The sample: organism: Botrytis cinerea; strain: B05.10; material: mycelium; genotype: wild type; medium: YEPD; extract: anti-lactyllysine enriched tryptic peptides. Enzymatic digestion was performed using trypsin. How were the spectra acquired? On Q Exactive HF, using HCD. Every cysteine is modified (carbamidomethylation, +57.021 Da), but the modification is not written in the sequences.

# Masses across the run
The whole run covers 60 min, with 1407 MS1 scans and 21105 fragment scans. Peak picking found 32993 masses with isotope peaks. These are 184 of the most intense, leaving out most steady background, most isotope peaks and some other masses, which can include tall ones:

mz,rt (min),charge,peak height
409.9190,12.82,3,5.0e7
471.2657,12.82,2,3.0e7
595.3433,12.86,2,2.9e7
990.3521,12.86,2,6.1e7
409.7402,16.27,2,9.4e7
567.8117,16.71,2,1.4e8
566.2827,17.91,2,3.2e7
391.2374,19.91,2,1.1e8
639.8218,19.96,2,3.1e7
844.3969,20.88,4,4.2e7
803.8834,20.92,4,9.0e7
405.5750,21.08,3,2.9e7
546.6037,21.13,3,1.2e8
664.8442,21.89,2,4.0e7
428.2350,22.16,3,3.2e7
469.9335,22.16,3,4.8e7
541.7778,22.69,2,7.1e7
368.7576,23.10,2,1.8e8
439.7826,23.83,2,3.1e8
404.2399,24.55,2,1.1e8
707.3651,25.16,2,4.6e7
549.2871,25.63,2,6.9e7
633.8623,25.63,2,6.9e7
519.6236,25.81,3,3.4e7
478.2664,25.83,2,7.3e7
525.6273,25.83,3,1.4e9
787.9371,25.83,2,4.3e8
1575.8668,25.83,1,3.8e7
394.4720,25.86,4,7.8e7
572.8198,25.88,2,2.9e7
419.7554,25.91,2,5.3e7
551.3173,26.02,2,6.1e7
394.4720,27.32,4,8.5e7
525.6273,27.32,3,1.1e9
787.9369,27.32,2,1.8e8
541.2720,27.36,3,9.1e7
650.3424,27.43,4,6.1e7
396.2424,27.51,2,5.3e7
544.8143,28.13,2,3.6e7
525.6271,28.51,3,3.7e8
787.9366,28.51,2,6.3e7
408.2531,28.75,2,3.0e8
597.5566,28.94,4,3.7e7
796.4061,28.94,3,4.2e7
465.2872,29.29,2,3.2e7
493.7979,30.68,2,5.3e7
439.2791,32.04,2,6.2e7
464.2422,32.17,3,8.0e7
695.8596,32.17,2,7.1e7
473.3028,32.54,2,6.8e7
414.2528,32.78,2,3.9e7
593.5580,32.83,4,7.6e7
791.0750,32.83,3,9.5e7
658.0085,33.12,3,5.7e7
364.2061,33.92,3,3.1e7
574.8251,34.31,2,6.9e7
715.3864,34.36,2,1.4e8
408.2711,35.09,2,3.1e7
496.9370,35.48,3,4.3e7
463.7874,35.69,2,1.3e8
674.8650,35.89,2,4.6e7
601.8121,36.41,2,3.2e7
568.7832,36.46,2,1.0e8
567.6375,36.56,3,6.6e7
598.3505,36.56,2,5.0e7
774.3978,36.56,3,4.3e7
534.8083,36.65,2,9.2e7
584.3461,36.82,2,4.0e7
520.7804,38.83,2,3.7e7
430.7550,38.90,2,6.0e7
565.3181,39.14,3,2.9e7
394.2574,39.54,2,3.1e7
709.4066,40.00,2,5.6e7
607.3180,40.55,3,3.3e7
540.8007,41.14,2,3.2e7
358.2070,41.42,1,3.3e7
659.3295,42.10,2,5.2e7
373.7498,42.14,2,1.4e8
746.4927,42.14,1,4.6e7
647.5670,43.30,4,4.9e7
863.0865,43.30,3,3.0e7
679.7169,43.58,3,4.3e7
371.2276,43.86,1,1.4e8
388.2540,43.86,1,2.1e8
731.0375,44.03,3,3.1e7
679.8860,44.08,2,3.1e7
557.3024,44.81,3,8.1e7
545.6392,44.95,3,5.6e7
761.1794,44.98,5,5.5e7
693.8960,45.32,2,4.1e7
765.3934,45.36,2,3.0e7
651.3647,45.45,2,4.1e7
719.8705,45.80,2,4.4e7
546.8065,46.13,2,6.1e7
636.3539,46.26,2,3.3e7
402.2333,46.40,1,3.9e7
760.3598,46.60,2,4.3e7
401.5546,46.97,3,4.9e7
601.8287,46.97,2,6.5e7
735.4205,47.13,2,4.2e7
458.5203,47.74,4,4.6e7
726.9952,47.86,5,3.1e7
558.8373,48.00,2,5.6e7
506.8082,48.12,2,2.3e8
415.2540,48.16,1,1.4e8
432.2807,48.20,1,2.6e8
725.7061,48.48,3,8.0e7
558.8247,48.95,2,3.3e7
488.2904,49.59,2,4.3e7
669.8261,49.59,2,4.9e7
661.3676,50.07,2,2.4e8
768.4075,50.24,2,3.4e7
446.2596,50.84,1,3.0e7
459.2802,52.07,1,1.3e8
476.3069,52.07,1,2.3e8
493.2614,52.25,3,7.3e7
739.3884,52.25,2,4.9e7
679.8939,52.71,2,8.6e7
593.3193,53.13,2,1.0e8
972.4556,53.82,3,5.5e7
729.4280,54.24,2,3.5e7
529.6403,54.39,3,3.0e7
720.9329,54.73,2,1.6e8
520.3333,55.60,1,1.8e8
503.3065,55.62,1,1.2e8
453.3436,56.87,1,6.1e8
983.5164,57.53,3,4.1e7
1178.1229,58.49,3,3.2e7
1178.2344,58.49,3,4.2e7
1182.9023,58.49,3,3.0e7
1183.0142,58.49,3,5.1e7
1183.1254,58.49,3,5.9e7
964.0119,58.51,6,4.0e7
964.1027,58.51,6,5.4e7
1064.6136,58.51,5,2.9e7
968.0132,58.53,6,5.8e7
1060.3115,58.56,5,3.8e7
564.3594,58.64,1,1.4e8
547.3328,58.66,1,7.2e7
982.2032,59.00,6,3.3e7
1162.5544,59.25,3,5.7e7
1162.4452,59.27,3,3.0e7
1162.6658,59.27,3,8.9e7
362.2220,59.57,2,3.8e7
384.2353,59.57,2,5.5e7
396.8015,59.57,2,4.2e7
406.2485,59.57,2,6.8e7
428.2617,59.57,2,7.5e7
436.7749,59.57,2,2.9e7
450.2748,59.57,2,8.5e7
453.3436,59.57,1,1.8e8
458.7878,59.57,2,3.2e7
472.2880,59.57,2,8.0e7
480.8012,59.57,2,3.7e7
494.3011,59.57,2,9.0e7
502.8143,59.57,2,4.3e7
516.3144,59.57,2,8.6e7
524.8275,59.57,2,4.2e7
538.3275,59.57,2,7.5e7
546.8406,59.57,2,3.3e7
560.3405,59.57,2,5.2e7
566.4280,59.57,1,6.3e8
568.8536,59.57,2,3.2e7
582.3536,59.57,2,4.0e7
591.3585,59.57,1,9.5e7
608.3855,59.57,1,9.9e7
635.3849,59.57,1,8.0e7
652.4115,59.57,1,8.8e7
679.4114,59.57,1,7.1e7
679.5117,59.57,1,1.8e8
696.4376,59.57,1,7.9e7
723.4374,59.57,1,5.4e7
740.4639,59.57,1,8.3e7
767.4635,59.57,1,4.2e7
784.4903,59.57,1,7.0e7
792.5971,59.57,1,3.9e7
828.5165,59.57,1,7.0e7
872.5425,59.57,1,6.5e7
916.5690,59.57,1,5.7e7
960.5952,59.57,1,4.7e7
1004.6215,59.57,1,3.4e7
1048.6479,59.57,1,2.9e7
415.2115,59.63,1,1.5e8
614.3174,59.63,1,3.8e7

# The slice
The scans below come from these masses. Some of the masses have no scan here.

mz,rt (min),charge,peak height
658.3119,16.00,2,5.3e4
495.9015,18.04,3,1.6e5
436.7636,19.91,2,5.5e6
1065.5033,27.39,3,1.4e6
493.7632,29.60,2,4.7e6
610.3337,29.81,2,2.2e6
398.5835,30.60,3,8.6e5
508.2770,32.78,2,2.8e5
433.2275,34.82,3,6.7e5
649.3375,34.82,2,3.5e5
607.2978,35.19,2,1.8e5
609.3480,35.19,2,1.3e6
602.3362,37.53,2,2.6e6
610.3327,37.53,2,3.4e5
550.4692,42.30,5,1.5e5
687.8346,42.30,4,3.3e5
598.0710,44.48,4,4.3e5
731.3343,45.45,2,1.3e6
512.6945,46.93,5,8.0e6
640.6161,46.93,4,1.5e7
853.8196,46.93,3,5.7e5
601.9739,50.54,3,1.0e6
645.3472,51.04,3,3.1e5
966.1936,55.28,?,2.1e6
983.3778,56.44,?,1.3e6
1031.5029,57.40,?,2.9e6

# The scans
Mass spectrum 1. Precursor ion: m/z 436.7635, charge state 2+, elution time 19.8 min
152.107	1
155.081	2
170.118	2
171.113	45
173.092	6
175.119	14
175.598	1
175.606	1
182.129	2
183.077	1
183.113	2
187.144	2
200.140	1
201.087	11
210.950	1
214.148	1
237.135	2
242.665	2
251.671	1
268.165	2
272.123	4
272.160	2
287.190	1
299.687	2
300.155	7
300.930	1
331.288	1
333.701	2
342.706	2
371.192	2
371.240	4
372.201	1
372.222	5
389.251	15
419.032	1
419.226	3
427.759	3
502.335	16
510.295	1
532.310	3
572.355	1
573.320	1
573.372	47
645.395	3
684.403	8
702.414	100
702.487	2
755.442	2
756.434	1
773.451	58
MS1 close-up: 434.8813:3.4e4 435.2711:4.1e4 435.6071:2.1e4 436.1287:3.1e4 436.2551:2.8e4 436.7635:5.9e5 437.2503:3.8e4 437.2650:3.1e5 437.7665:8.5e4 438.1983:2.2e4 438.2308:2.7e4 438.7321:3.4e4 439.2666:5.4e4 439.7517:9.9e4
Top hit: VAEAIK[hydroxyisobutyryl]R (about even, 45%) / VAEALK[hydroxyisobutyryl]R (about even, 45%)
Explained peaks (top candidate):
- 175.119: y_1
- 389.251: y_2
- 502.335: y_3
- 573.372: y_4
- 287.190: y_4++
- 702.414: y_5
- 773.451: y_6
- 171.113: b_2
- 300.155: b_3
- 371.192: b_4
- 371.240: y_2-H2O
- 372.222: y_2-NH3
- 684.403: y_5-H2O
- 342.706: y_5-H2O++
- 755.442: y_6-H2O
- 272.160: a_3
- 427.759: precursor-H2O++
- 173.092: internal AE-CO
- 183.077: internal AE-H2O
- 201.087: internal AE
- 272.123: internal AEA

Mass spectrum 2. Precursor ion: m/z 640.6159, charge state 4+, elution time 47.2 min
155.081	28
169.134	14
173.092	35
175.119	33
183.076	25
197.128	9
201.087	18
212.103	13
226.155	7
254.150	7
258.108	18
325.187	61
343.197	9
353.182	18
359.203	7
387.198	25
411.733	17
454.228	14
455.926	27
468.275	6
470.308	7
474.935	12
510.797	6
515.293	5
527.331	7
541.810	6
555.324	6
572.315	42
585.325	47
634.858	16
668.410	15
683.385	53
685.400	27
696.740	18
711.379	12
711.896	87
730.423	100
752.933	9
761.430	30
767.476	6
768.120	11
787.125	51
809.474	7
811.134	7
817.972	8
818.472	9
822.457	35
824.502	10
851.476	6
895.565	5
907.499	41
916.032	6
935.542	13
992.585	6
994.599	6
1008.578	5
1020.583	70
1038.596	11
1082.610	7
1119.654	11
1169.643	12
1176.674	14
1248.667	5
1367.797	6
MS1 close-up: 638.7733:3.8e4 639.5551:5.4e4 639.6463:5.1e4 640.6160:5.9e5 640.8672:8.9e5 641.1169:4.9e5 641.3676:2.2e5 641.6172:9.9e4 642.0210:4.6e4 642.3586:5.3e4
Top hit: EAGITTRPVLVGPVSFLHLGKPDR (almost certain, 99%)
Explained peaks:
- 175.119: y_1
- 387.198: y_3
- 515.293: y_4
- 572.315: y_5
- 685.400: y_6
- 822.457: y_7
- 411.733: y_7++
- 935.542: y_8
- 468.275: y_8++
- 1082.610: y_9
- 541.810: y_9++
- 1169.643: y_10
- 585.325: y_10++
- 634.858: y_11++
- 683.385: y_12++
- 455.926: y_12+++
- 711.896: y_13++
- 474.935: y_13+++
- 761.430: y_14++
- 817.972: y_15++
- 916.032: y_17++
- 696.740: y_19+++
- 730.423: y_20+++
- 768.120: y_21+++
- 787.125: y_22+++
- 201.087: b_2
- 258.108: b_3
- 1038.596: b_10
- 183.076: b_2-H2O
- 353.182: b_4-H2O
- 454.228: b_5-H2O
- 711.379: b_7-H2O
- 907.499: b_9-H2O
- 1020.583: b_10-H2O
- 510.797: b_10-H2O++
- 1119.654: b_11-H2O
- 1176.674: b_12-H2O
- 173.092: a_2
- 155.081: internal GP
- 169.134: internal PV-CO
- 197.128: internal PV
- 226.155: internal KP
- 254.150: internal VGP
- 343.197: internal AGIT
- 359.203: internal TTR
- 818.472: y_15++ M+1

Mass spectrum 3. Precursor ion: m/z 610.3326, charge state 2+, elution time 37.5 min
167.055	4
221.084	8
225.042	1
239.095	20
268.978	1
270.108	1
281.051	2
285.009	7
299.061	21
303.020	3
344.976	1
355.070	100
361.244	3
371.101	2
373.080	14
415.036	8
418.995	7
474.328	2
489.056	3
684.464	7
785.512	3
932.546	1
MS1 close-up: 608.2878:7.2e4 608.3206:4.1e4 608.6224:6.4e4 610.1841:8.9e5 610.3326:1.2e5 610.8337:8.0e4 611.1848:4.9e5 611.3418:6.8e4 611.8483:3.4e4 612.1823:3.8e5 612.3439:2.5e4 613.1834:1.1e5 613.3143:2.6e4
Top hit: ASEM[Oxidation]TPLLK[hydroxyisobutyryl]K (less likely, 35%)
Explained peaks:
- 361.244: y_2
- 474.328: y_3
- 684.464: y_5
- 785.512: y_6
- 932.546: y_7
- 270.108: b_3-H2O

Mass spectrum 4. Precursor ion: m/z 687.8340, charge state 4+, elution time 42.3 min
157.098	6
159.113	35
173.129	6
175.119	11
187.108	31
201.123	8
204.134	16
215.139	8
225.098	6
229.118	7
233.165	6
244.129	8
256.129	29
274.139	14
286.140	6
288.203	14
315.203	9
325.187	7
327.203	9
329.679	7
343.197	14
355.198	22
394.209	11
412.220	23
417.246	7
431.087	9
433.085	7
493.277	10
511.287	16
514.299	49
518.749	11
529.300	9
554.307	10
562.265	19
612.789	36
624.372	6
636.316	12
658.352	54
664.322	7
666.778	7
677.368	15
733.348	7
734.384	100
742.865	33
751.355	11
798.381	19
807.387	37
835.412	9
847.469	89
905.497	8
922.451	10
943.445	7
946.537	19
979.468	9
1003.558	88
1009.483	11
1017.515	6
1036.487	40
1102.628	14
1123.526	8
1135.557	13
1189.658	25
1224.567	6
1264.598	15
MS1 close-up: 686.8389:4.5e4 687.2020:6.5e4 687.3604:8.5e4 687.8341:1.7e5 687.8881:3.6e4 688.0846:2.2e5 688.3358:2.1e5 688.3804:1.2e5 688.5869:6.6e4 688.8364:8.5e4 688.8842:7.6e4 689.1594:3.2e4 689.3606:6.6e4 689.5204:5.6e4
Top hit: APHINMSLDGVEIFTNSSGSHHELR (almost certain, 99%)
Explained peaks:
- 175.119: y_1
- 288.203: y_2
- 417.246: y_3
- 554.307: y_4
- 835.412: y_7
- 922.451: y_8
- 1009.483: y_9
- 1123.526: y_10
- 562.265: y_10++
- 1224.567: y_11
- 612.789: y_11++
- 742.865: y_13++
- 807.387: y_14++
- 664.322: b_6
- 751.355: b_7
- 979.468: b_9
- 1036.487: b_10
- 518.749: b_10++
- 1135.557: b_11
- 1264.598: b_12
- 798.381: y_14-H2O++
- 733.348: b_7-H2O
- 286.140: internal LDG
Likely interfering peptide: SVSVGVIGYPNVGK [z=2] - b_2 187.108, y_2 204.134, b_3 274.139, y_5 514.299, b_6 529.300, y_7 734.384, y_8 847.469, y_9 946.537, y_10 1003.558, y_11 1102.628, y_12 1189.658

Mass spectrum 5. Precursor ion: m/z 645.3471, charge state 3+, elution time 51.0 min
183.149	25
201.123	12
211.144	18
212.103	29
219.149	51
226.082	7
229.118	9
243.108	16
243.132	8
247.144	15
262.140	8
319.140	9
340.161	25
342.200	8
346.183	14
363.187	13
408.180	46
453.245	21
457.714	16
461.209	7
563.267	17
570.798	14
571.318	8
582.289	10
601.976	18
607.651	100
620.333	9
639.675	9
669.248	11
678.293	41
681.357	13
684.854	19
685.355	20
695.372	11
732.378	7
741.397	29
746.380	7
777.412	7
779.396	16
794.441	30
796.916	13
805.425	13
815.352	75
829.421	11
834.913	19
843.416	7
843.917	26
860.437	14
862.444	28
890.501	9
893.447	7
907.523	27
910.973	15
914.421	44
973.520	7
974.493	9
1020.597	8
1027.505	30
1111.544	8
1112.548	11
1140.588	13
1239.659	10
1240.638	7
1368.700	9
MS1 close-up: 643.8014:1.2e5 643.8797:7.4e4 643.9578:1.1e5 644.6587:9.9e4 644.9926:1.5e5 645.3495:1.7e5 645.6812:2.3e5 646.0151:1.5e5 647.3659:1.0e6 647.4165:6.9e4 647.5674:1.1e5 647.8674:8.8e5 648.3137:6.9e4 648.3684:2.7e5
Top hit: LPNQLEVLLVHDAETDK (almost certain, 99%)
Explained peaks:
- 262.140: y_2
- 363.187: y_3
- 563.267: y_5
- 678.293: y_6
- 815.352: y_7
- 408.180: y_7++
- 914.421: y_8
- 457.714: y_8++
- 1027.505: y_9
- 1140.588: y_10
- 570.798: y_10++
- 1239.659: y_11
- 620.333: y_11++
- 1368.700: y_12
- 684.854: y_12++
- 741.397: y_13++
- 805.425: y_14++
- 862.444: y_15++
- 910.973: y_16++
- 607.651: y_16+++
- 211.144: b_2
- 453.245: b_4
- 695.372: b_6
- 794.441: b_7
- 907.523: b_8
- 796.916: y_14-NH3++
- 777.412: b_7-NH3
- 890.501: b_8-NH3
- 183.149: a_2
- 639.675: precursor-NH3+++
- 201.123: internal EV-CO
- 212.103: internal PN
- 229.118: internal EV
- 243.108: internal NQ
- 243.132: internal LE
- 340.161: internal PNQ
- 342.200: internal LEV
- 582.289: internal PNQLE
- 681.357: internal PNQLEV
- 685.355: y_12++ M+1

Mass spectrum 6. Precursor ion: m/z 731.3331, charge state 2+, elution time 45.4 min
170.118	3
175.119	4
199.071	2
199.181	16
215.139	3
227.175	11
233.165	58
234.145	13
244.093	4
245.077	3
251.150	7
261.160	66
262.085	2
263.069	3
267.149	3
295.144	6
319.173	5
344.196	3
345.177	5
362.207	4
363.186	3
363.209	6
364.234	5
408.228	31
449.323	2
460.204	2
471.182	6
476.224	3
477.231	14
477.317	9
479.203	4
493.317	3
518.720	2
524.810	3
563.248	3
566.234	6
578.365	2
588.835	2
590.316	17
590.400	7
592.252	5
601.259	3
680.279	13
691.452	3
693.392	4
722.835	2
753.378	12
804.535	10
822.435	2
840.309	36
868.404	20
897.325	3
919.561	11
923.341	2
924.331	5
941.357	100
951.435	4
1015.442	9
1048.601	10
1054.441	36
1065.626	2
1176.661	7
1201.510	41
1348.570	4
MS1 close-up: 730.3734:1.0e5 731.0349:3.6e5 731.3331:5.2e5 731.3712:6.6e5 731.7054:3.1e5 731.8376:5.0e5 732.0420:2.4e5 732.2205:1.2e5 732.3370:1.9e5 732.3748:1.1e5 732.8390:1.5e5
Top hit: LFFITCNSCGSR (almost certain, 99%)
Explained peaks:
- 175.119: y_1
- 319.173: y_3
- 479.203: y_4
- 566.234: y_5
- 680.279: y_6
- 840.309: y_7
- 941.357: y_8
- 471.182: y_8++
- 1054.441: y_9
- 1201.510: y_10
- 601.259: y_10++
- 1348.570: y_11
- 261.160: b_2
- 408.228: b_3
- 923.341: y_8-H2O
- 924.331: y_8-NH3
- 518.720: y_9-H2O++
- 592.252: y_10-H2O++
- 233.165: a_2
- 215.139: internal IT
- 262.085: internal TC
- 267.149: internal FF-CO
- 295.144: internal FF
- 344.196: internal FIT-H2O
- 362.207: internal FIT

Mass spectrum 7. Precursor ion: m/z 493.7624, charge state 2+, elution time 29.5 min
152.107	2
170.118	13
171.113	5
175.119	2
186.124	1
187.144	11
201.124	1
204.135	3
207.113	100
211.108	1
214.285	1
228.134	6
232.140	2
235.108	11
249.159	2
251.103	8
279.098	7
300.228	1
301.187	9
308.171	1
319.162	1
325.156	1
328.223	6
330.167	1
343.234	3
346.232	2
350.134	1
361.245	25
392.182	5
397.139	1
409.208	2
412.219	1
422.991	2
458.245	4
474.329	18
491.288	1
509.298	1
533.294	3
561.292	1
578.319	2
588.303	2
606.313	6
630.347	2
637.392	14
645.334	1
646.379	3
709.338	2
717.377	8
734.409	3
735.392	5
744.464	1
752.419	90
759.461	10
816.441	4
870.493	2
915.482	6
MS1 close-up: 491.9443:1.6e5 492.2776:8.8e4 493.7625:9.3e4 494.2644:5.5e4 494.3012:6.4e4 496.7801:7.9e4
Top hit: AYDYLK[hydroxyisobutyryl]K (more likely than not, 80%) / AYDYLKK[hydroxyisobutyryl] (less likely, 5%)
Explained peaks (top candidate):
- 361.245: y_2
- 474.329: y_3
- 637.392: y_4
- 752.419: y_5
- 915.482: y_6
- 458.245: y_6++
- 235.108: b_2
- 350.134: b_3
- 343.234: y_2-H2O
- 734.409: y_5-H2O
- 735.392: y_5-NH3
- 207.113: a_2
- 251.103: internal YD-CO
- 279.098: internal YD
- 300.228: internal LK[hydroxyisobutyryl]-CO
- 328.223: internal LK[hydroxyisobutyryl]
- 392.182: internal DYL
- 491.288: internal YLK[hydroxyisobutyryl]
- 606.313: internal DYLK[hydroxyisobutyryl]

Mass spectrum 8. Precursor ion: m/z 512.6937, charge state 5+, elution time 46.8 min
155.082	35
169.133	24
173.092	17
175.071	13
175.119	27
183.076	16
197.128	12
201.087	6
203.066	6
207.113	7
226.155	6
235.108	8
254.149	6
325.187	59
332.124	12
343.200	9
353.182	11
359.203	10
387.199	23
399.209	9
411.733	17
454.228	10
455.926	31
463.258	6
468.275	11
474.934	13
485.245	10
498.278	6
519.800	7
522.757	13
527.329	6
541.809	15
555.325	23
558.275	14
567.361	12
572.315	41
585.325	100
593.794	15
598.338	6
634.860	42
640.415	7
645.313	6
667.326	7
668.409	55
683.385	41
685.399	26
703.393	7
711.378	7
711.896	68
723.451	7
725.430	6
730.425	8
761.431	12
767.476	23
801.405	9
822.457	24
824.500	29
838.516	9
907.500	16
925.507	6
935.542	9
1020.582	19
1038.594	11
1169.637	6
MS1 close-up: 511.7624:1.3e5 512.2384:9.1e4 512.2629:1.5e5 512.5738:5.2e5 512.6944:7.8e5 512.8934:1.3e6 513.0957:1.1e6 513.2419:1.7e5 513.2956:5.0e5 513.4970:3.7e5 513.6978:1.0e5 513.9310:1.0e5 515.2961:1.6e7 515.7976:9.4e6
The same neutral mass as scan 2, in a different charge state and at about the same time. Recurring here: that scan's y_10++, y_11++, y_12++, y_12+++, y_13++, y_13+++, y_14++ and y_20+++.
Top hit: EAGITTRPVLVGPVSFLHLGKPDR (almost certain, 99%)
Explained peaks:
- 175.119: y_1
- 387.199: y_3
- 572.315: y_5
- 685.399: y_6
- 343.200: y_6++
- 822.457: y_7
- 411.733: y_7++
- 935.542: y_8
- 468.275: y_8++
- 541.809: y_9++
- 1169.637: y_10
- 585.325: y_10++
- 634.860: y_11++
- 683.385: y_12++
- 455.926: y_12+++
- 711.896: y_13++
- 474.934: y_13+++
- 761.431: y_14++
- 730.425: y_20+++
- 201.087: b_2
- 925.507: b_9
- 463.258: b_9++
- 1038.594: b_10
- 519.800: b_10++
- 183.076: b_2-H2O
- 353.182: b_4-H2O
- 454.228: b_5-H2O
- 711.378: b_7-H2O
- 907.500: b_9-H2O
- 1020.582: b_10-H2O
- 173.092: a_2
- 155.082: internal GP
- 169.133: internal PV-CO
- 197.128: internal PV
- 207.113: internal SF-CO
- 226.155: internal KP
- 235.108: internal SF
- 254.149: internal VGP
- 359.203: internal TTR

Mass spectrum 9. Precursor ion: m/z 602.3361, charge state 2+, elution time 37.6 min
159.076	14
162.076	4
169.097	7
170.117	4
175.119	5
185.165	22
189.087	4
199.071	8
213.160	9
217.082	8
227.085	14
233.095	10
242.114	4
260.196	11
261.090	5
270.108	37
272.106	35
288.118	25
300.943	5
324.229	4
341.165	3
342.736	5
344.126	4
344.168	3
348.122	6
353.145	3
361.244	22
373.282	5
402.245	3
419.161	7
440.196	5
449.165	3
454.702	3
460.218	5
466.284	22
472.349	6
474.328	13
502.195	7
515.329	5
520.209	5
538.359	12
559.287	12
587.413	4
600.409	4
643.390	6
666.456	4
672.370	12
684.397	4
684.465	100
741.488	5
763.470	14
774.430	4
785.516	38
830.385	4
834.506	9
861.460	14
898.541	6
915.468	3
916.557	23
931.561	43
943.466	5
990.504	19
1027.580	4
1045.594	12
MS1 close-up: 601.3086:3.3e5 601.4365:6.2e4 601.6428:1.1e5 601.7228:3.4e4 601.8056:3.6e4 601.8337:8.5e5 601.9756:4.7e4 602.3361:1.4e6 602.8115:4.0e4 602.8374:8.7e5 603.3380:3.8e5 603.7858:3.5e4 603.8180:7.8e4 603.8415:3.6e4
Top hit: ASEMTPLLK[hydroxyisobutyryl]K (more likely than not, 75%) / ASEMTPLLKK[hydroxyisobutyryl] (less likely, 15%)
Explained peaks (top candidate):
- 361.244: y_2
- 474.328: y_3
- 587.413: y_4
- 684.465: y_5
- 342.736: y_5++
- 785.516: y_6
- 916.557: y_7
- 1045.594: y_8
- 159.076: b_2
- 288.118: b_3
- 419.161: b_4
- 520.209: b_5
- 898.541: y_7-H2O
- 1027.580: y_8-H2O
- 270.108: b_3-H2O
- 502.195: b_5-H2O
- 189.087: internal SE-CO
- 199.071: internal SE-H2O
- 217.082: internal SE
- 233.095: internal MT
- 261.090: internal EM
- 324.229: internal PLL
- 348.122: internal SEM
- 538.359: internal PLLK[hydroxyisobutyryl]

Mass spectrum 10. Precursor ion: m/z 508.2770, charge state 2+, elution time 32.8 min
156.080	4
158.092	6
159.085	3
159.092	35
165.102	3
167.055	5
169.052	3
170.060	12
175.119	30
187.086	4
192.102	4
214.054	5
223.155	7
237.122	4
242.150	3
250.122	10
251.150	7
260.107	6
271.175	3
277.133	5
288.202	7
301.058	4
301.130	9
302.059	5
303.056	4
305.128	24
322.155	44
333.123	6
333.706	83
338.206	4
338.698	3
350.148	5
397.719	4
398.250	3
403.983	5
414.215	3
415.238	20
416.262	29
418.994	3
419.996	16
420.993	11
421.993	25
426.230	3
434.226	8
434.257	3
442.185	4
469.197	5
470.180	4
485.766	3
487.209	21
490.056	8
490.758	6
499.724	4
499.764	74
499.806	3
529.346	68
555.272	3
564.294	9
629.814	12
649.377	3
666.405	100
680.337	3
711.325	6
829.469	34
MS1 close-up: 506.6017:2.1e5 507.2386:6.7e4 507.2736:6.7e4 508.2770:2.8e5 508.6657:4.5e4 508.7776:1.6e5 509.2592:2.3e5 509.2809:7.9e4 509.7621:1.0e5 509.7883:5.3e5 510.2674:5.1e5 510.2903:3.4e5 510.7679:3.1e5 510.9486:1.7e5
Top hit: WYHLQLR (almost certain, 99%)
Explained peaks:
- 175.119: y_1
- 288.202: y_2
- 416.262: y_3
- 529.346: y_4
- 666.405: y_5
- 333.706: y_5++
- 829.469: y_6
- 415.238: y_6++
- 350.148: b_2
- 487.209: b_3
- 158.092: y_1-NH3
- 271.175: y_2-NH3
- 398.250: y_3-H2O
- 649.377: y_5-NH3
- 469.197: b_3-H2O
- 711.325: b_5-NH3
- 322.155: a_2
- 499.764: precursor-NH3++
- 223.155: internal HL-CO
- 242.150: internal LQ
- 251.150: internal HL
- 301.130: internal YH
- 414.215: internal YHL
- 159.092: imm(W)

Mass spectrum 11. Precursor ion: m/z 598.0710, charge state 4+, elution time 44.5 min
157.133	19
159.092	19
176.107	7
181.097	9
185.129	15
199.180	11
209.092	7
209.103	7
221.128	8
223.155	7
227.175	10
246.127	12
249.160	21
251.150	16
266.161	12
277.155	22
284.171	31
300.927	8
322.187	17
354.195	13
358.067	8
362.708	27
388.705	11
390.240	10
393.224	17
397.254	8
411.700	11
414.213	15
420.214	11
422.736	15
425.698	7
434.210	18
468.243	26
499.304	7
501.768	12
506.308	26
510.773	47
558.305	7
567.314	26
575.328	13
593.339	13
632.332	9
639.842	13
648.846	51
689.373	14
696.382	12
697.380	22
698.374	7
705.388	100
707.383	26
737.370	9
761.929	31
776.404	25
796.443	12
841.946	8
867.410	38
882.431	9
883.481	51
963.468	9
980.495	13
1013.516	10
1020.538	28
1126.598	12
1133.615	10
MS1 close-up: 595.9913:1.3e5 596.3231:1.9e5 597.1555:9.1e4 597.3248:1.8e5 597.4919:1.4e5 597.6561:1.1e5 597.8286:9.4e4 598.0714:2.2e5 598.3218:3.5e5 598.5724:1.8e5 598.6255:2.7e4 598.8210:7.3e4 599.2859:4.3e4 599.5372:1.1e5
Top hit: LAHALSNCLLYLHSVNWLHK (almost certain, 99%)
Explained peaks:
- 284.171: y_2
- 397.254: y_3
- 697.380: y_5
- 796.443: y_6
- 883.481: y_7
- 1020.538: y_8
- 510.773: y_8++
- 1133.615: y_9
- 567.314: y_9++
- 648.846: y_10++
- 705.388: y_11++
- 761.929: y_12++
- 841.946: y_13++
- 185.129: b_2
- 322.187: b_3
- 393.224: b_4
- 506.308: b_5
- 593.339: b_6
- 707.383: b_7
- 354.195: b_7++
- 867.410: b_8
- 434.210: b_8++
- 980.495: b_9
- 266.161: y_2-H2O
- 501.768: y_8-H2O++
- 558.305: y_9-H2O++
- 639.842: y_10-H2O++
- 696.382: y_11-H2O++
- 575.328: b_6-H2O
- 689.373: b_7-H2O
- 425.698: b_8-NH3++
- 963.468: b_9-NH3
- 157.133: a_2
- 199.180: internal LL-CO
- 209.103: internal AH
- 223.155: internal LH-CO
- 227.175: internal LL
- 249.160: internal LY-CO
- 251.150: internal LH
- 277.155: internal LY
- 390.240: internal LLY
- 414.213: internal YLH
- 159.092: imm(W)

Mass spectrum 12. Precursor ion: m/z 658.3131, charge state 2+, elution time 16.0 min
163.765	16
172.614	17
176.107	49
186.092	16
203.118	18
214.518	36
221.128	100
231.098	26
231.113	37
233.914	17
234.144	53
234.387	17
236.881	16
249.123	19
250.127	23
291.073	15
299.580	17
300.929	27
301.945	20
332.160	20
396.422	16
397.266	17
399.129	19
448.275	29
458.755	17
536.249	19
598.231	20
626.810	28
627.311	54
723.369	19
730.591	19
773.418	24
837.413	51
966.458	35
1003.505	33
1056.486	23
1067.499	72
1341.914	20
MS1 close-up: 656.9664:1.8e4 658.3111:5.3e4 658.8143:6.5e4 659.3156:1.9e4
Top hit: FTTENM[Oxidation]QK[hydroxyisobutyryl]SK (highly likely, 90%)
Explained peaks:
- 234.144: y_2
- 448.275: y_3
- 723.369: y_5
- 837.413: y_6
- 966.458: y_7
- 1067.499: y_8
- 249.123: b_2
- 773.418: y_6-CH4SO
- 1003.505: y_8-CH4SO
- 231.113: b_2-H2O
- 332.160: b_3-H2O
- 221.128: a_2
- 231.098: internal TE

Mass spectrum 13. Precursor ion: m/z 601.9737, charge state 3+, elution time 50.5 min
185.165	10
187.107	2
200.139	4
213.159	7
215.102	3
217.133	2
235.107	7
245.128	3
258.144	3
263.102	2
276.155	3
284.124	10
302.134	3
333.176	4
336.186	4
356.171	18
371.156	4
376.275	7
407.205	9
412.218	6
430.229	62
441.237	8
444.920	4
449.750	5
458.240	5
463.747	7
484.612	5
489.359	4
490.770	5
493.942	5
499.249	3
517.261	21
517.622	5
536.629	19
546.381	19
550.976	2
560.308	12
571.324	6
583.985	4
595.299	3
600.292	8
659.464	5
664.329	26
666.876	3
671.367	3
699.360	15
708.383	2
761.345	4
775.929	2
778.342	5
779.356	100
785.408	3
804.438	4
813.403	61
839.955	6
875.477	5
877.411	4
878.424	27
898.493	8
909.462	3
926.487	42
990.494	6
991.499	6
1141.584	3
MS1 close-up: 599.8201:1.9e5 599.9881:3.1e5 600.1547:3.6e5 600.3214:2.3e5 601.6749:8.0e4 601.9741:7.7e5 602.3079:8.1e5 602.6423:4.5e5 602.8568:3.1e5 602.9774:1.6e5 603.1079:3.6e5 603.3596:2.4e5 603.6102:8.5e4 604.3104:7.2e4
Top hit: FAHPFVNLVDFSPGEK (almost certain, 99%)
Explained peaks:
- 276.155: y_2
- 333.176: y_3
- 430.229: y_4
- 517.261: y_5
- 664.329: y_6
- 779.356: y_7
- 878.424: y_8
- 991.499: y_9
- 356.171: b_3
- 600.292: b_5
- 699.360: b_6
- 813.403: b_7
- 407.205: b_7++
- 926.487: b_8
- 463.747: b_8++
- 258.144: y_2-H2O
- 412.218: y_4-H2O
- 499.249: y_5-H2O
- 761.345: y_7-H2O
- 909.462: b_8-NH3
- 671.367: a_6
- 785.408: a_7
- 898.493: a_8
- 185.165: internal LV-CO
- 187.107: internal VD-CO
- 213.159: internal LV
- 215.102: internal VD
- 217.133: internal PF-CO
- 235.107: internal FS
- 245.128: internal PF
- 263.102: internal DF
- 284.124: internal PGE
- 371.156: internal SPGE
- 458.240: internal PFVN
- 571.324: internal PFVNL

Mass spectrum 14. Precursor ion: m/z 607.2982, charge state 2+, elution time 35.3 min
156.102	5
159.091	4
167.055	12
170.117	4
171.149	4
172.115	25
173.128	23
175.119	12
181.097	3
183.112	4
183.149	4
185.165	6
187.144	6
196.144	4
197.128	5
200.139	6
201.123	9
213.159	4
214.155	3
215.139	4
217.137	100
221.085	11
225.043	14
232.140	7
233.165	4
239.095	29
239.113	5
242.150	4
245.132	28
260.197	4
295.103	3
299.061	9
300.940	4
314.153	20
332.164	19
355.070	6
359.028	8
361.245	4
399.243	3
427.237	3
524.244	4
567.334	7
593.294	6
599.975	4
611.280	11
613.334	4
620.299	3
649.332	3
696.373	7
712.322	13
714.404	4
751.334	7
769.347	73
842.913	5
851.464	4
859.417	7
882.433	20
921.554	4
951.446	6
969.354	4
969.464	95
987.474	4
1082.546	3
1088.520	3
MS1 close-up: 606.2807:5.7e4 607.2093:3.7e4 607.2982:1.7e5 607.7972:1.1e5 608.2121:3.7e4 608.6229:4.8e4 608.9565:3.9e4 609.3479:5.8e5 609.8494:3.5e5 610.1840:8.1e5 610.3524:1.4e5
Top hit: MISIGTSYEGR (almost certain, 99%)
Explained peaks:
- 175.119: y_1
- 232.140: y_2
- 524.244: y_4
- 611.280: y_5
- 712.322: y_6
- 769.347: y_7
- 882.433: y_8
- 969.464: y_9
- 1082.546: y_10
- 245.132: b_2
- 332.164: b_3
- 751.334: y_7-H2O
- 951.446: y_9-H2O
- 314.153: b_3-H2O
- 427.237: b_4-H2O
- 217.137: a_2
- 173.128: internal IS-CO
- 183.112: internal IS-H2O
- 201.123: internal IS

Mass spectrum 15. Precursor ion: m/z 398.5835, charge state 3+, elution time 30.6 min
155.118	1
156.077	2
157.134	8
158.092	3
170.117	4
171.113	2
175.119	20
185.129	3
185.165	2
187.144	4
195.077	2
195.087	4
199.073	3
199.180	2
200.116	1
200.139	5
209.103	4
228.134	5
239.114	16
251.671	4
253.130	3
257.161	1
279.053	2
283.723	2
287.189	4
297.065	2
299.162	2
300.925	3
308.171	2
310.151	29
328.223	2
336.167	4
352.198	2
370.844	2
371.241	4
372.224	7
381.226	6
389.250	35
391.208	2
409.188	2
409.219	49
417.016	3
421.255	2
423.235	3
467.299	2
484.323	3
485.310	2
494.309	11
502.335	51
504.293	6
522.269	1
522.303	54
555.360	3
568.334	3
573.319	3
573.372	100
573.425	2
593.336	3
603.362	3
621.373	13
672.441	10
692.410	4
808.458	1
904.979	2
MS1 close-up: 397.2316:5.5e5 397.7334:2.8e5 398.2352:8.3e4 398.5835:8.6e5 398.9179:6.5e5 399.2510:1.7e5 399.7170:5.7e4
Top hit: THAVLVALK[hydroxyisobutyryl]R (about even, 45%) / THAVLVAIK[hydroxyisobutyryl]R (about even, 45%)
Explained peaks (top candidate):
- 175.119: y_1
- 389.250: y_2
- 502.335: y_3
- 251.671: y_3++
- 573.372: y_4
- 287.189: y_4++
- 672.441: y_5
- 239.114: b_2
- 310.151: b_3
- 409.219: b_4
- 522.303: b_5
- 621.373: b_6
- 692.410: b_7
- 158.092: y_1-NH3
- 371.241: y_2-H2O
- 372.224: y_2-NH3
- 484.323: y_3-H2O
- 485.310: y_3-NH3
- 555.360: y_4-H2O
- 391.208: b_4-H2O
- 504.293: b_5-H2O
- 603.362: b_6-H2O
- 381.226: a_4
- 494.309: a_5
- 157.134: internal AL-CO
- 171.113: internal AV
- 185.129: internal AL
- 209.103: internal HA
- 308.171: internal HAV
- 328.223: internal LK[hydroxyisobutyryl]
- 421.255: internal HAVL

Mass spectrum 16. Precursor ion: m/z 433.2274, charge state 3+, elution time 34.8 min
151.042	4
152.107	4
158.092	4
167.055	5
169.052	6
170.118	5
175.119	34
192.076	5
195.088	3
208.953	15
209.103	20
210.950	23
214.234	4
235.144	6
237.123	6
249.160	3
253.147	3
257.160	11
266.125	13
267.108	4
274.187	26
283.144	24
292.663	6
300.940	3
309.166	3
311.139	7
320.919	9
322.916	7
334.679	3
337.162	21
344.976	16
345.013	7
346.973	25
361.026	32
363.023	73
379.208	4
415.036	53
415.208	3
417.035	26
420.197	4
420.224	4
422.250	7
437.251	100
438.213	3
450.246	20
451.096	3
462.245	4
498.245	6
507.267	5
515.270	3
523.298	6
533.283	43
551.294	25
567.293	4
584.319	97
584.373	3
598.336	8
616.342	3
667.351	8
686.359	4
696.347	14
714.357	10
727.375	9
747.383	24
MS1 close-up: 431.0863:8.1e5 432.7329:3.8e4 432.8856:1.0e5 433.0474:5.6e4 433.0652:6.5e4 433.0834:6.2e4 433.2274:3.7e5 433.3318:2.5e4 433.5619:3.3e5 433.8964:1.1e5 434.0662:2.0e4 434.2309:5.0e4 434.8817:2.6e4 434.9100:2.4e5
Top hit: AHGALTYFYVR (almost certain, 99%)
Explained peaks:
- 175.119: y_1
- 274.187: y_2
- 437.251: y_3
- 584.319: y_4
- 292.663: y_4++
- 747.383: y_5
- 209.103: b_2
- 266.125: b_3
- 337.162: b_4
- 450.246: b_5
- 551.294: b_6
- 714.357: b_7
- 158.092: y_1-NH3
- 257.160: y_2-NH3
- 420.224: y_3-NH3
- 567.293: y_4-NH3
- 533.283: b_6-H2O
- 696.347: b_7-H2O
- 309.166: a_4
- 422.250: a_5
- 523.298: a_6
- 686.359: a_7
- 195.088: internal HG
- 283.144: internal YF-CO
- 311.139: internal YF
- 379.208: internal HGAL

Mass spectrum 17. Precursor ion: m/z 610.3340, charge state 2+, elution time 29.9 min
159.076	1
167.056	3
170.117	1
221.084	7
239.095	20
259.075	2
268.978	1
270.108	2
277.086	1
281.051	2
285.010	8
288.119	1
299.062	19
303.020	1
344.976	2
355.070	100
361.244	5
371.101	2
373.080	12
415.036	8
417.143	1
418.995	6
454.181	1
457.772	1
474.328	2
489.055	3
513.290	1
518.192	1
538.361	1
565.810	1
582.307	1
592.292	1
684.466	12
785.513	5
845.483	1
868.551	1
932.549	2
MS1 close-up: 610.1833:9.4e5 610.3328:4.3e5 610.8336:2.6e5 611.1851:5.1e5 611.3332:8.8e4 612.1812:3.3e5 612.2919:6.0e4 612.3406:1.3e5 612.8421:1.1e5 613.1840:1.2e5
Top hit: ASEM[Oxidation]TPLLK[hydroxyisobutyryl]K (about even, 40%)
Explained peaks:
- 361.244: y_2
- 474.328: y_3
- 684.466: y_5
- 785.513: y_6
- 932.549: y_7
- 159.076: b_2
- 288.119: b_3
- 868.551: y_7-CH4SO
- 457.772: y_7-H2O++
- 565.810: y_9-H2O++
- 270.108: b_3-H2O
- 417.143: b_4-H2O
- 518.192: b_5-H2O

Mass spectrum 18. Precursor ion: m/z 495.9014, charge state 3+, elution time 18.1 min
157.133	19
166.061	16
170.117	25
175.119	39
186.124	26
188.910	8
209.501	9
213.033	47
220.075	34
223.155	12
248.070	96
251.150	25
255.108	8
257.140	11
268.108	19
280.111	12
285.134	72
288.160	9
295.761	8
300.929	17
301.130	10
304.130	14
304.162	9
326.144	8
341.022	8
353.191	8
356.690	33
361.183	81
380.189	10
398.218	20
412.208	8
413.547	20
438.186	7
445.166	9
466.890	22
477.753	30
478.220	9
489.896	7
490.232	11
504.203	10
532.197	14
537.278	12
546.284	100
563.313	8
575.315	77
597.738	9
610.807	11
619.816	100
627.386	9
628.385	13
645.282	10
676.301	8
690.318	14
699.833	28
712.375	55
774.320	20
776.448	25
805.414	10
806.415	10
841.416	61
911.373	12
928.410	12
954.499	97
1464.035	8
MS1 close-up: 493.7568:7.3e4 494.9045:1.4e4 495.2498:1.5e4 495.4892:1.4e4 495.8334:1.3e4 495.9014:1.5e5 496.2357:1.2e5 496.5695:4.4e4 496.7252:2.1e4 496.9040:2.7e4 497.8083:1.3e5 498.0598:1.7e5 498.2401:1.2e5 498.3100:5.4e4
Top hit: SCFHLEHK[hydroxyisobutyryl]GER (highly likely, 90%)
Explained peaks:
- 175.119: y_1
- 304.162: y_2
- 361.183: y_3
- 575.315: y_4
- 288.160: y_4++
- 712.375: y_5
- 356.690: y_5++
- 841.416: y_6
- 954.499: y_7
- 477.753: y_7++
- 546.284: y_8++
- 619.816: y_9++
- 413.547: y_9+++
- 699.833: y_10++
- 466.890: y_10+++
- 248.070: b_2
- 532.197: b_4
- 645.282: b_5
- 774.320: b_6
- 412.208: y_6-H2O++
- 537.278: y_8-H2O++
- 610.807: y_9-H2O++
- 220.075: a_2
- 504.203: a_4
- 489.896: precursor-H2O+++
- 223.155: internal HL-CO
- 251.150: internal HL
- 257.140: internal FH-CO
- 285.134: internal FH
- 398.218: internal FHL
- 445.166: internal CFH
- 490.232: precursor-H2O+++ M+1

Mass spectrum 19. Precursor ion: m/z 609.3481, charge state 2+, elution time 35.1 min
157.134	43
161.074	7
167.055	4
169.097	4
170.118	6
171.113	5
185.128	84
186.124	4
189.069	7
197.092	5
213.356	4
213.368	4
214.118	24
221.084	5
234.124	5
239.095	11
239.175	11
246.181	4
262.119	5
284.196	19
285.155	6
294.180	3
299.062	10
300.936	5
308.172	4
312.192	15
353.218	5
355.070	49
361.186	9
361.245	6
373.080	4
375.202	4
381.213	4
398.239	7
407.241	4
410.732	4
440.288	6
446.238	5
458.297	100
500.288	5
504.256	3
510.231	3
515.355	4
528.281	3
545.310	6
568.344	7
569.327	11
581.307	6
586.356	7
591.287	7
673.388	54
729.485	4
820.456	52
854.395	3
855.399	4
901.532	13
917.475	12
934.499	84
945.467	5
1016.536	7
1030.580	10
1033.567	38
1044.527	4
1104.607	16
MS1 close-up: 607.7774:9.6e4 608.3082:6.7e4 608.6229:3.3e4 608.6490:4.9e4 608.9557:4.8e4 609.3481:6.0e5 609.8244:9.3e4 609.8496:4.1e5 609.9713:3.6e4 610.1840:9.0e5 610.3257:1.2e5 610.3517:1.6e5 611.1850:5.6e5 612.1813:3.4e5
Top hit: LAVNFSQPK[hydroxyisobutyryl]K (about even, 60%) / LAVNFSQPKK[hydroxyisobutyryl] (less likely, 30%)
Explained peaks (top candidate):
- 361.245: y_2
- 458.297: y_3
- 586.356: y_4
- 673.388: y_5
- 820.456: y_6
- 410.732: y_6++
- 934.499: y_7
- 1033.567: y_8
- 1104.607: y_9
- 185.128: b_2
- 284.196: b_3
- 398.239: b_4
- 545.310: b_5
- 440.288: y_3-H2O
- 568.344: y_4-H2O
- 569.327: y_4-NH3
- 917.475: y_7-NH3
- 1016.536: y_8-NH3
- 381.213: b_4-NH3
- 528.281: b_5-NH3
- 157.134: a_2
- 171.113: internal AV
- 186.124: internal VN-CO
- 214.118: internal VN
- 234.124: internal NF-CO
- 262.119: internal NF
- 285.155: internal AVN
- 312.192: internal PK[hydroxyisobutyryl]
- 361.186: internal VNF

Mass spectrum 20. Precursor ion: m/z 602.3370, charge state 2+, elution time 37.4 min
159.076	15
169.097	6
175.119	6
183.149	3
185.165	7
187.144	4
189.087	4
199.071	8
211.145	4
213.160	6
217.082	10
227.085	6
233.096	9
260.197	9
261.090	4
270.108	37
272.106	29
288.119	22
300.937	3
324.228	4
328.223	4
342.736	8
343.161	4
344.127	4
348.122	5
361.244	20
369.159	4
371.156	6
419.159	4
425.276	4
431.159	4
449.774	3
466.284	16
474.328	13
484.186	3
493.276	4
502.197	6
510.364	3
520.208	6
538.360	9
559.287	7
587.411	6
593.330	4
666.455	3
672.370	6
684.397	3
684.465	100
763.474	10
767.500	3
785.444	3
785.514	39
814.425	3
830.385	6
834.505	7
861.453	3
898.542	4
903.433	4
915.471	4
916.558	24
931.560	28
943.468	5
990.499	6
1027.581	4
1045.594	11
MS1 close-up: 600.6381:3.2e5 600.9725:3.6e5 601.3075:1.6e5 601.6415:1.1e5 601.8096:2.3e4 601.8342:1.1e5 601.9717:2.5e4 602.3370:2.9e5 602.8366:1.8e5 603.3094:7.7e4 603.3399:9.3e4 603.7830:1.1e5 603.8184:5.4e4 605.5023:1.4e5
Top hit: ASEMTPLLK[hydroxyisobutyryl]K (more likely than not, 75%) / ASEMTPLLKK[hydroxyisobutyryl] (less likely, 15%)
Explained peaks (top candidate):
- 361.244: y_2
- 474.328: y_3
- 587.411: y_4
- 684.465: y_5
- 342.736: y_5++
- 785.514: y_6
- 916.558: y_7
- 1045.594: y_8
- 159.076: b_2
- 288.119: b_3
- 419.159: b_4
- 520.208: b_5
- 767.500: y_6-H2O
- 898.542: y_7-H2O
- 449.774: y_7-H2O++
- 1027.581: y_8-H2O
- 270.108: b_3-H2O
- 502.197: b_5-H2O
- 593.330: precursor-H2O++
- 183.149: internal PL-CO
- 189.087: internal SE-CO
- 199.071: internal SE-H2O
- 211.145: internal PL
- 217.082: internal SE
- 233.096: internal MT
- 261.090: internal EM
- 324.228: internal PLL
- 328.223: internal LK[hydroxyisobutyryl]
- 348.122: internal SEM
- 425.276: internal TPLL
- 538.360: internal PLLK[hydroxyisobutyryl]

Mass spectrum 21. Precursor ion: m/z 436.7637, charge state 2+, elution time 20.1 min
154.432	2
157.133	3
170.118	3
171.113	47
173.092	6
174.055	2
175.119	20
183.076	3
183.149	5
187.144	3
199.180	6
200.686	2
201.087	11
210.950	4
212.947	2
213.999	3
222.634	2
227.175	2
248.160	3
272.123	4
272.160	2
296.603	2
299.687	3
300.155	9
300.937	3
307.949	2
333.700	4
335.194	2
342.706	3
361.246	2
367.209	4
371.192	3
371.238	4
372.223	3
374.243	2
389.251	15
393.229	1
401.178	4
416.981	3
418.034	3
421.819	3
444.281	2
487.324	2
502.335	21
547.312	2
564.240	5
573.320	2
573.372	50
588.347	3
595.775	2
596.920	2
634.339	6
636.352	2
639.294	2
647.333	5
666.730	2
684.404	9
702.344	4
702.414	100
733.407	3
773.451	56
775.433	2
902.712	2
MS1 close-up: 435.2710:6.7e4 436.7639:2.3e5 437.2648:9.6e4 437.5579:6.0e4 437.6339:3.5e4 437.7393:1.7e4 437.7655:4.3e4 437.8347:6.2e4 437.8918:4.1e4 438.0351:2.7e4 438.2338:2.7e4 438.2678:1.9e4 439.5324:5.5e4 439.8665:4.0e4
Top hit: VAEAIK[hydroxyisobutyryl]R (about even, 45%) / VAEALK[hydroxyisobutyryl]R (about even, 45%)
Explained peaks (top candidate):
- 175.119: y_1
- 389.251: y_2
- 502.335: y_3
- 573.372: y_4
- 702.414: y_5
- 773.451: y_6
- 171.113: b_2
- 300.155: b_3
- 371.192: b_4
- 371.238: y_2-H2O
- 372.223: y_2-NH3
- 684.404: y_5-H2O
- 342.706: y_5-H2O++
- 272.160: a_3
- 173.092: internal AE-CO
- 183.076: internal AE-H2O
- 201.087: internal AE
- 272.123: internal AEA

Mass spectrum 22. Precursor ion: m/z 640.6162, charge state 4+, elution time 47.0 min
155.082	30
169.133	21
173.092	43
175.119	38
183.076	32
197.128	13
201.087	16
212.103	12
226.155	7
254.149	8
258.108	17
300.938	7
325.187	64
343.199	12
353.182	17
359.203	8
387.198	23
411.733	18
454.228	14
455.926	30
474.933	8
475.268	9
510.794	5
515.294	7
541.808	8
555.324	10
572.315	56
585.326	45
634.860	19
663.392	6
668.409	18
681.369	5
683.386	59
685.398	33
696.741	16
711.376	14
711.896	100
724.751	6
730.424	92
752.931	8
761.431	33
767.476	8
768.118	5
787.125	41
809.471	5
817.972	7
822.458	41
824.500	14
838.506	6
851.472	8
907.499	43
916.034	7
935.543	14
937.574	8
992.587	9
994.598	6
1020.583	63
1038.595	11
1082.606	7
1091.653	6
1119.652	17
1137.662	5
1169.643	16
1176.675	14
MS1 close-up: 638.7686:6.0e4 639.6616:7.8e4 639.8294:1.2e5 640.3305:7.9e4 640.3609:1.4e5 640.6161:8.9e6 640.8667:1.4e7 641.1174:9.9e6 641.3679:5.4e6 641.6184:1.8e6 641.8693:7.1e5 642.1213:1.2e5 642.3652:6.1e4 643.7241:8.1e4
The same precursor as scan 2 and at about the same time. Recurring here: scan 2's y_13+++, y_14++, y_15++, y_17++, y_19+++, y_20+++, y_21+++ and y_22+++.
Top hit: EAGITTRPVLVGPVSFLHLGKPDR (almost certain, 99%)
Explained peaks:
- 175.119: y_1
- 387.198: y_3
- 515.294: y_4
- 572.315: y_5
- 685.398: y_6
- 822.458: y_7
- 411.733: y_7++
- 935.543: y_8
- 1082.606: y_9
- 541.808: y_9++
- 1169.643: y_10
- 585.326: y_10++
- 634.860: y_11++
- 683.386: y_12++
- 455.926: y_12+++
- 711.896: y_13++
- 474.933: y_13+++
- 761.431: y_14++
- 817.972: y_15++
- 916.034: y_17++
- 696.741: y_19+++
- 730.424: y_20+++
- 768.118: y_21+++
- 787.125: y_22+++
- 201.087: b_2
- 258.108: b_3
- 1038.595: b_10
- 1137.662: b_11
- 183.076: b_2-H2O
- 353.182: b_4-H2O
- 454.228: b_5-H2O
- 711.376: b_7-H2O
- 907.499: b_9-H2O
- 1020.583: b_10-H2O
- 510.794: b_10-H2O++
- 1119.652: b_11-H2O
- 1176.675: b_12-H2O
- 173.092: a_2
- 155.082: internal GP
- 169.133: internal PV-CO
- 197.128: internal PV
- 226.155: internal KP
- 254.149: internal VGP
- 343.199: internal AGIT
- 359.203: internal TTR
- 681.369: internal PVSFLH
- 475.268: y_13+++ M+1

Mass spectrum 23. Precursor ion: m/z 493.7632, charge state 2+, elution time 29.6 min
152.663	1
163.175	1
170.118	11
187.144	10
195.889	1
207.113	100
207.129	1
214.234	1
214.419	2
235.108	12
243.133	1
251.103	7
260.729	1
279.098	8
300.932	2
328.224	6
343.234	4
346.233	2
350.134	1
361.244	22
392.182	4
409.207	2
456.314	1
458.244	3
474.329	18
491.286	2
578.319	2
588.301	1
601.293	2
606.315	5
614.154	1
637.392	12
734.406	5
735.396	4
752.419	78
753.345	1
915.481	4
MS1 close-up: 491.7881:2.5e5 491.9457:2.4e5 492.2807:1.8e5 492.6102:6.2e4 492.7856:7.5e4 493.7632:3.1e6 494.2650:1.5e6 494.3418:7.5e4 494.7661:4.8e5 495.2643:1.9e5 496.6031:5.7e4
Top hit: AYDYLK[hydroxyisobutyryl]K (highly likely, 85%)
Explained peaks:
- 361.244: y_2
- 474.329: y_3
- 637.392: y_4
- 752.419: y_5
- 915.481: y_6
- 458.244: y_6++
- 235.108: b_2
- 350.134: b_3
- 343.234: y_2-H2O
- 456.314: y_3-H2O
- 734.406: y_5-H2O
- 735.396: y_5-NH3
- 207.113: a_2
- 251.103: internal YD-CO
- 279.098: internal YD
- 328.224: internal LK[hydroxyisobutyryl]
- 392.182: internal DYL
- 491.286: internal YLK[hydroxyisobutyryl]
- 606.315: internal DYLK[hydroxyisobutyryl]

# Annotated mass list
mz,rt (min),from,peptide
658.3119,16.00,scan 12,FTTENM[Oxidation]QK[hydroxyisobutyryl]SK
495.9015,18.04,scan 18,SCFHLEHK[hydroxyisobutyryl]GER
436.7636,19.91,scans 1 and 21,VAEAIK[hydroxyisobutyryl]R (I or L uncertain)
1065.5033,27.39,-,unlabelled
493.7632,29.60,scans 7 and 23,AYDYLK[hydroxyisobutyryl]K
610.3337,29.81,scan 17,ASEM[Oxidation]TPLLK[hydroxyisobutyryl]K (only a guess)
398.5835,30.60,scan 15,THAVLVALK[hydroxyisobutyryl]R (I or L uncertain)
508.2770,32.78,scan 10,WYHLQLR
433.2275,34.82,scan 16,AHGALTYFYVR
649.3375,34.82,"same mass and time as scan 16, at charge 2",AHGALTYFYVR
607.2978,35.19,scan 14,MISIGTSYEGR
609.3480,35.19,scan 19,LAVNFSQPK[hydroxyisobutyryl]K (site uncertain)
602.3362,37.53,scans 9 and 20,ASEMTPLLK[hydroxyisobutyryl]K (site uncertain)
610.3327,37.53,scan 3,ASEM[Oxidation]TPLLK[hydroxyisobutyryl]K (only a guess)
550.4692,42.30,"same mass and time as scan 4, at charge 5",APHINMSLDGVEIFTNSSGSHHELR
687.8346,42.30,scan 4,APHINMSLDGVEIFTNSSGSHHELR
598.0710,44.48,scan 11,LAHALSNCLLYLHSVNWLHK
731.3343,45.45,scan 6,LFFITCNSCGSR
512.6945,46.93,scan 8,EAGITTRPVLVGPVSFLHLGKPDR
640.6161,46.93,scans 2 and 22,EAGITTRPVLVGPVSFLHLGKPDR
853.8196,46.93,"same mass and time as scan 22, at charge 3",EAGITTRPVLVGPVSFLHLGKPDR
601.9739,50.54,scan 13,FAHPFVNLVDFSPGEK
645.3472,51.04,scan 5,LPNQLEVLLVHDAETDK
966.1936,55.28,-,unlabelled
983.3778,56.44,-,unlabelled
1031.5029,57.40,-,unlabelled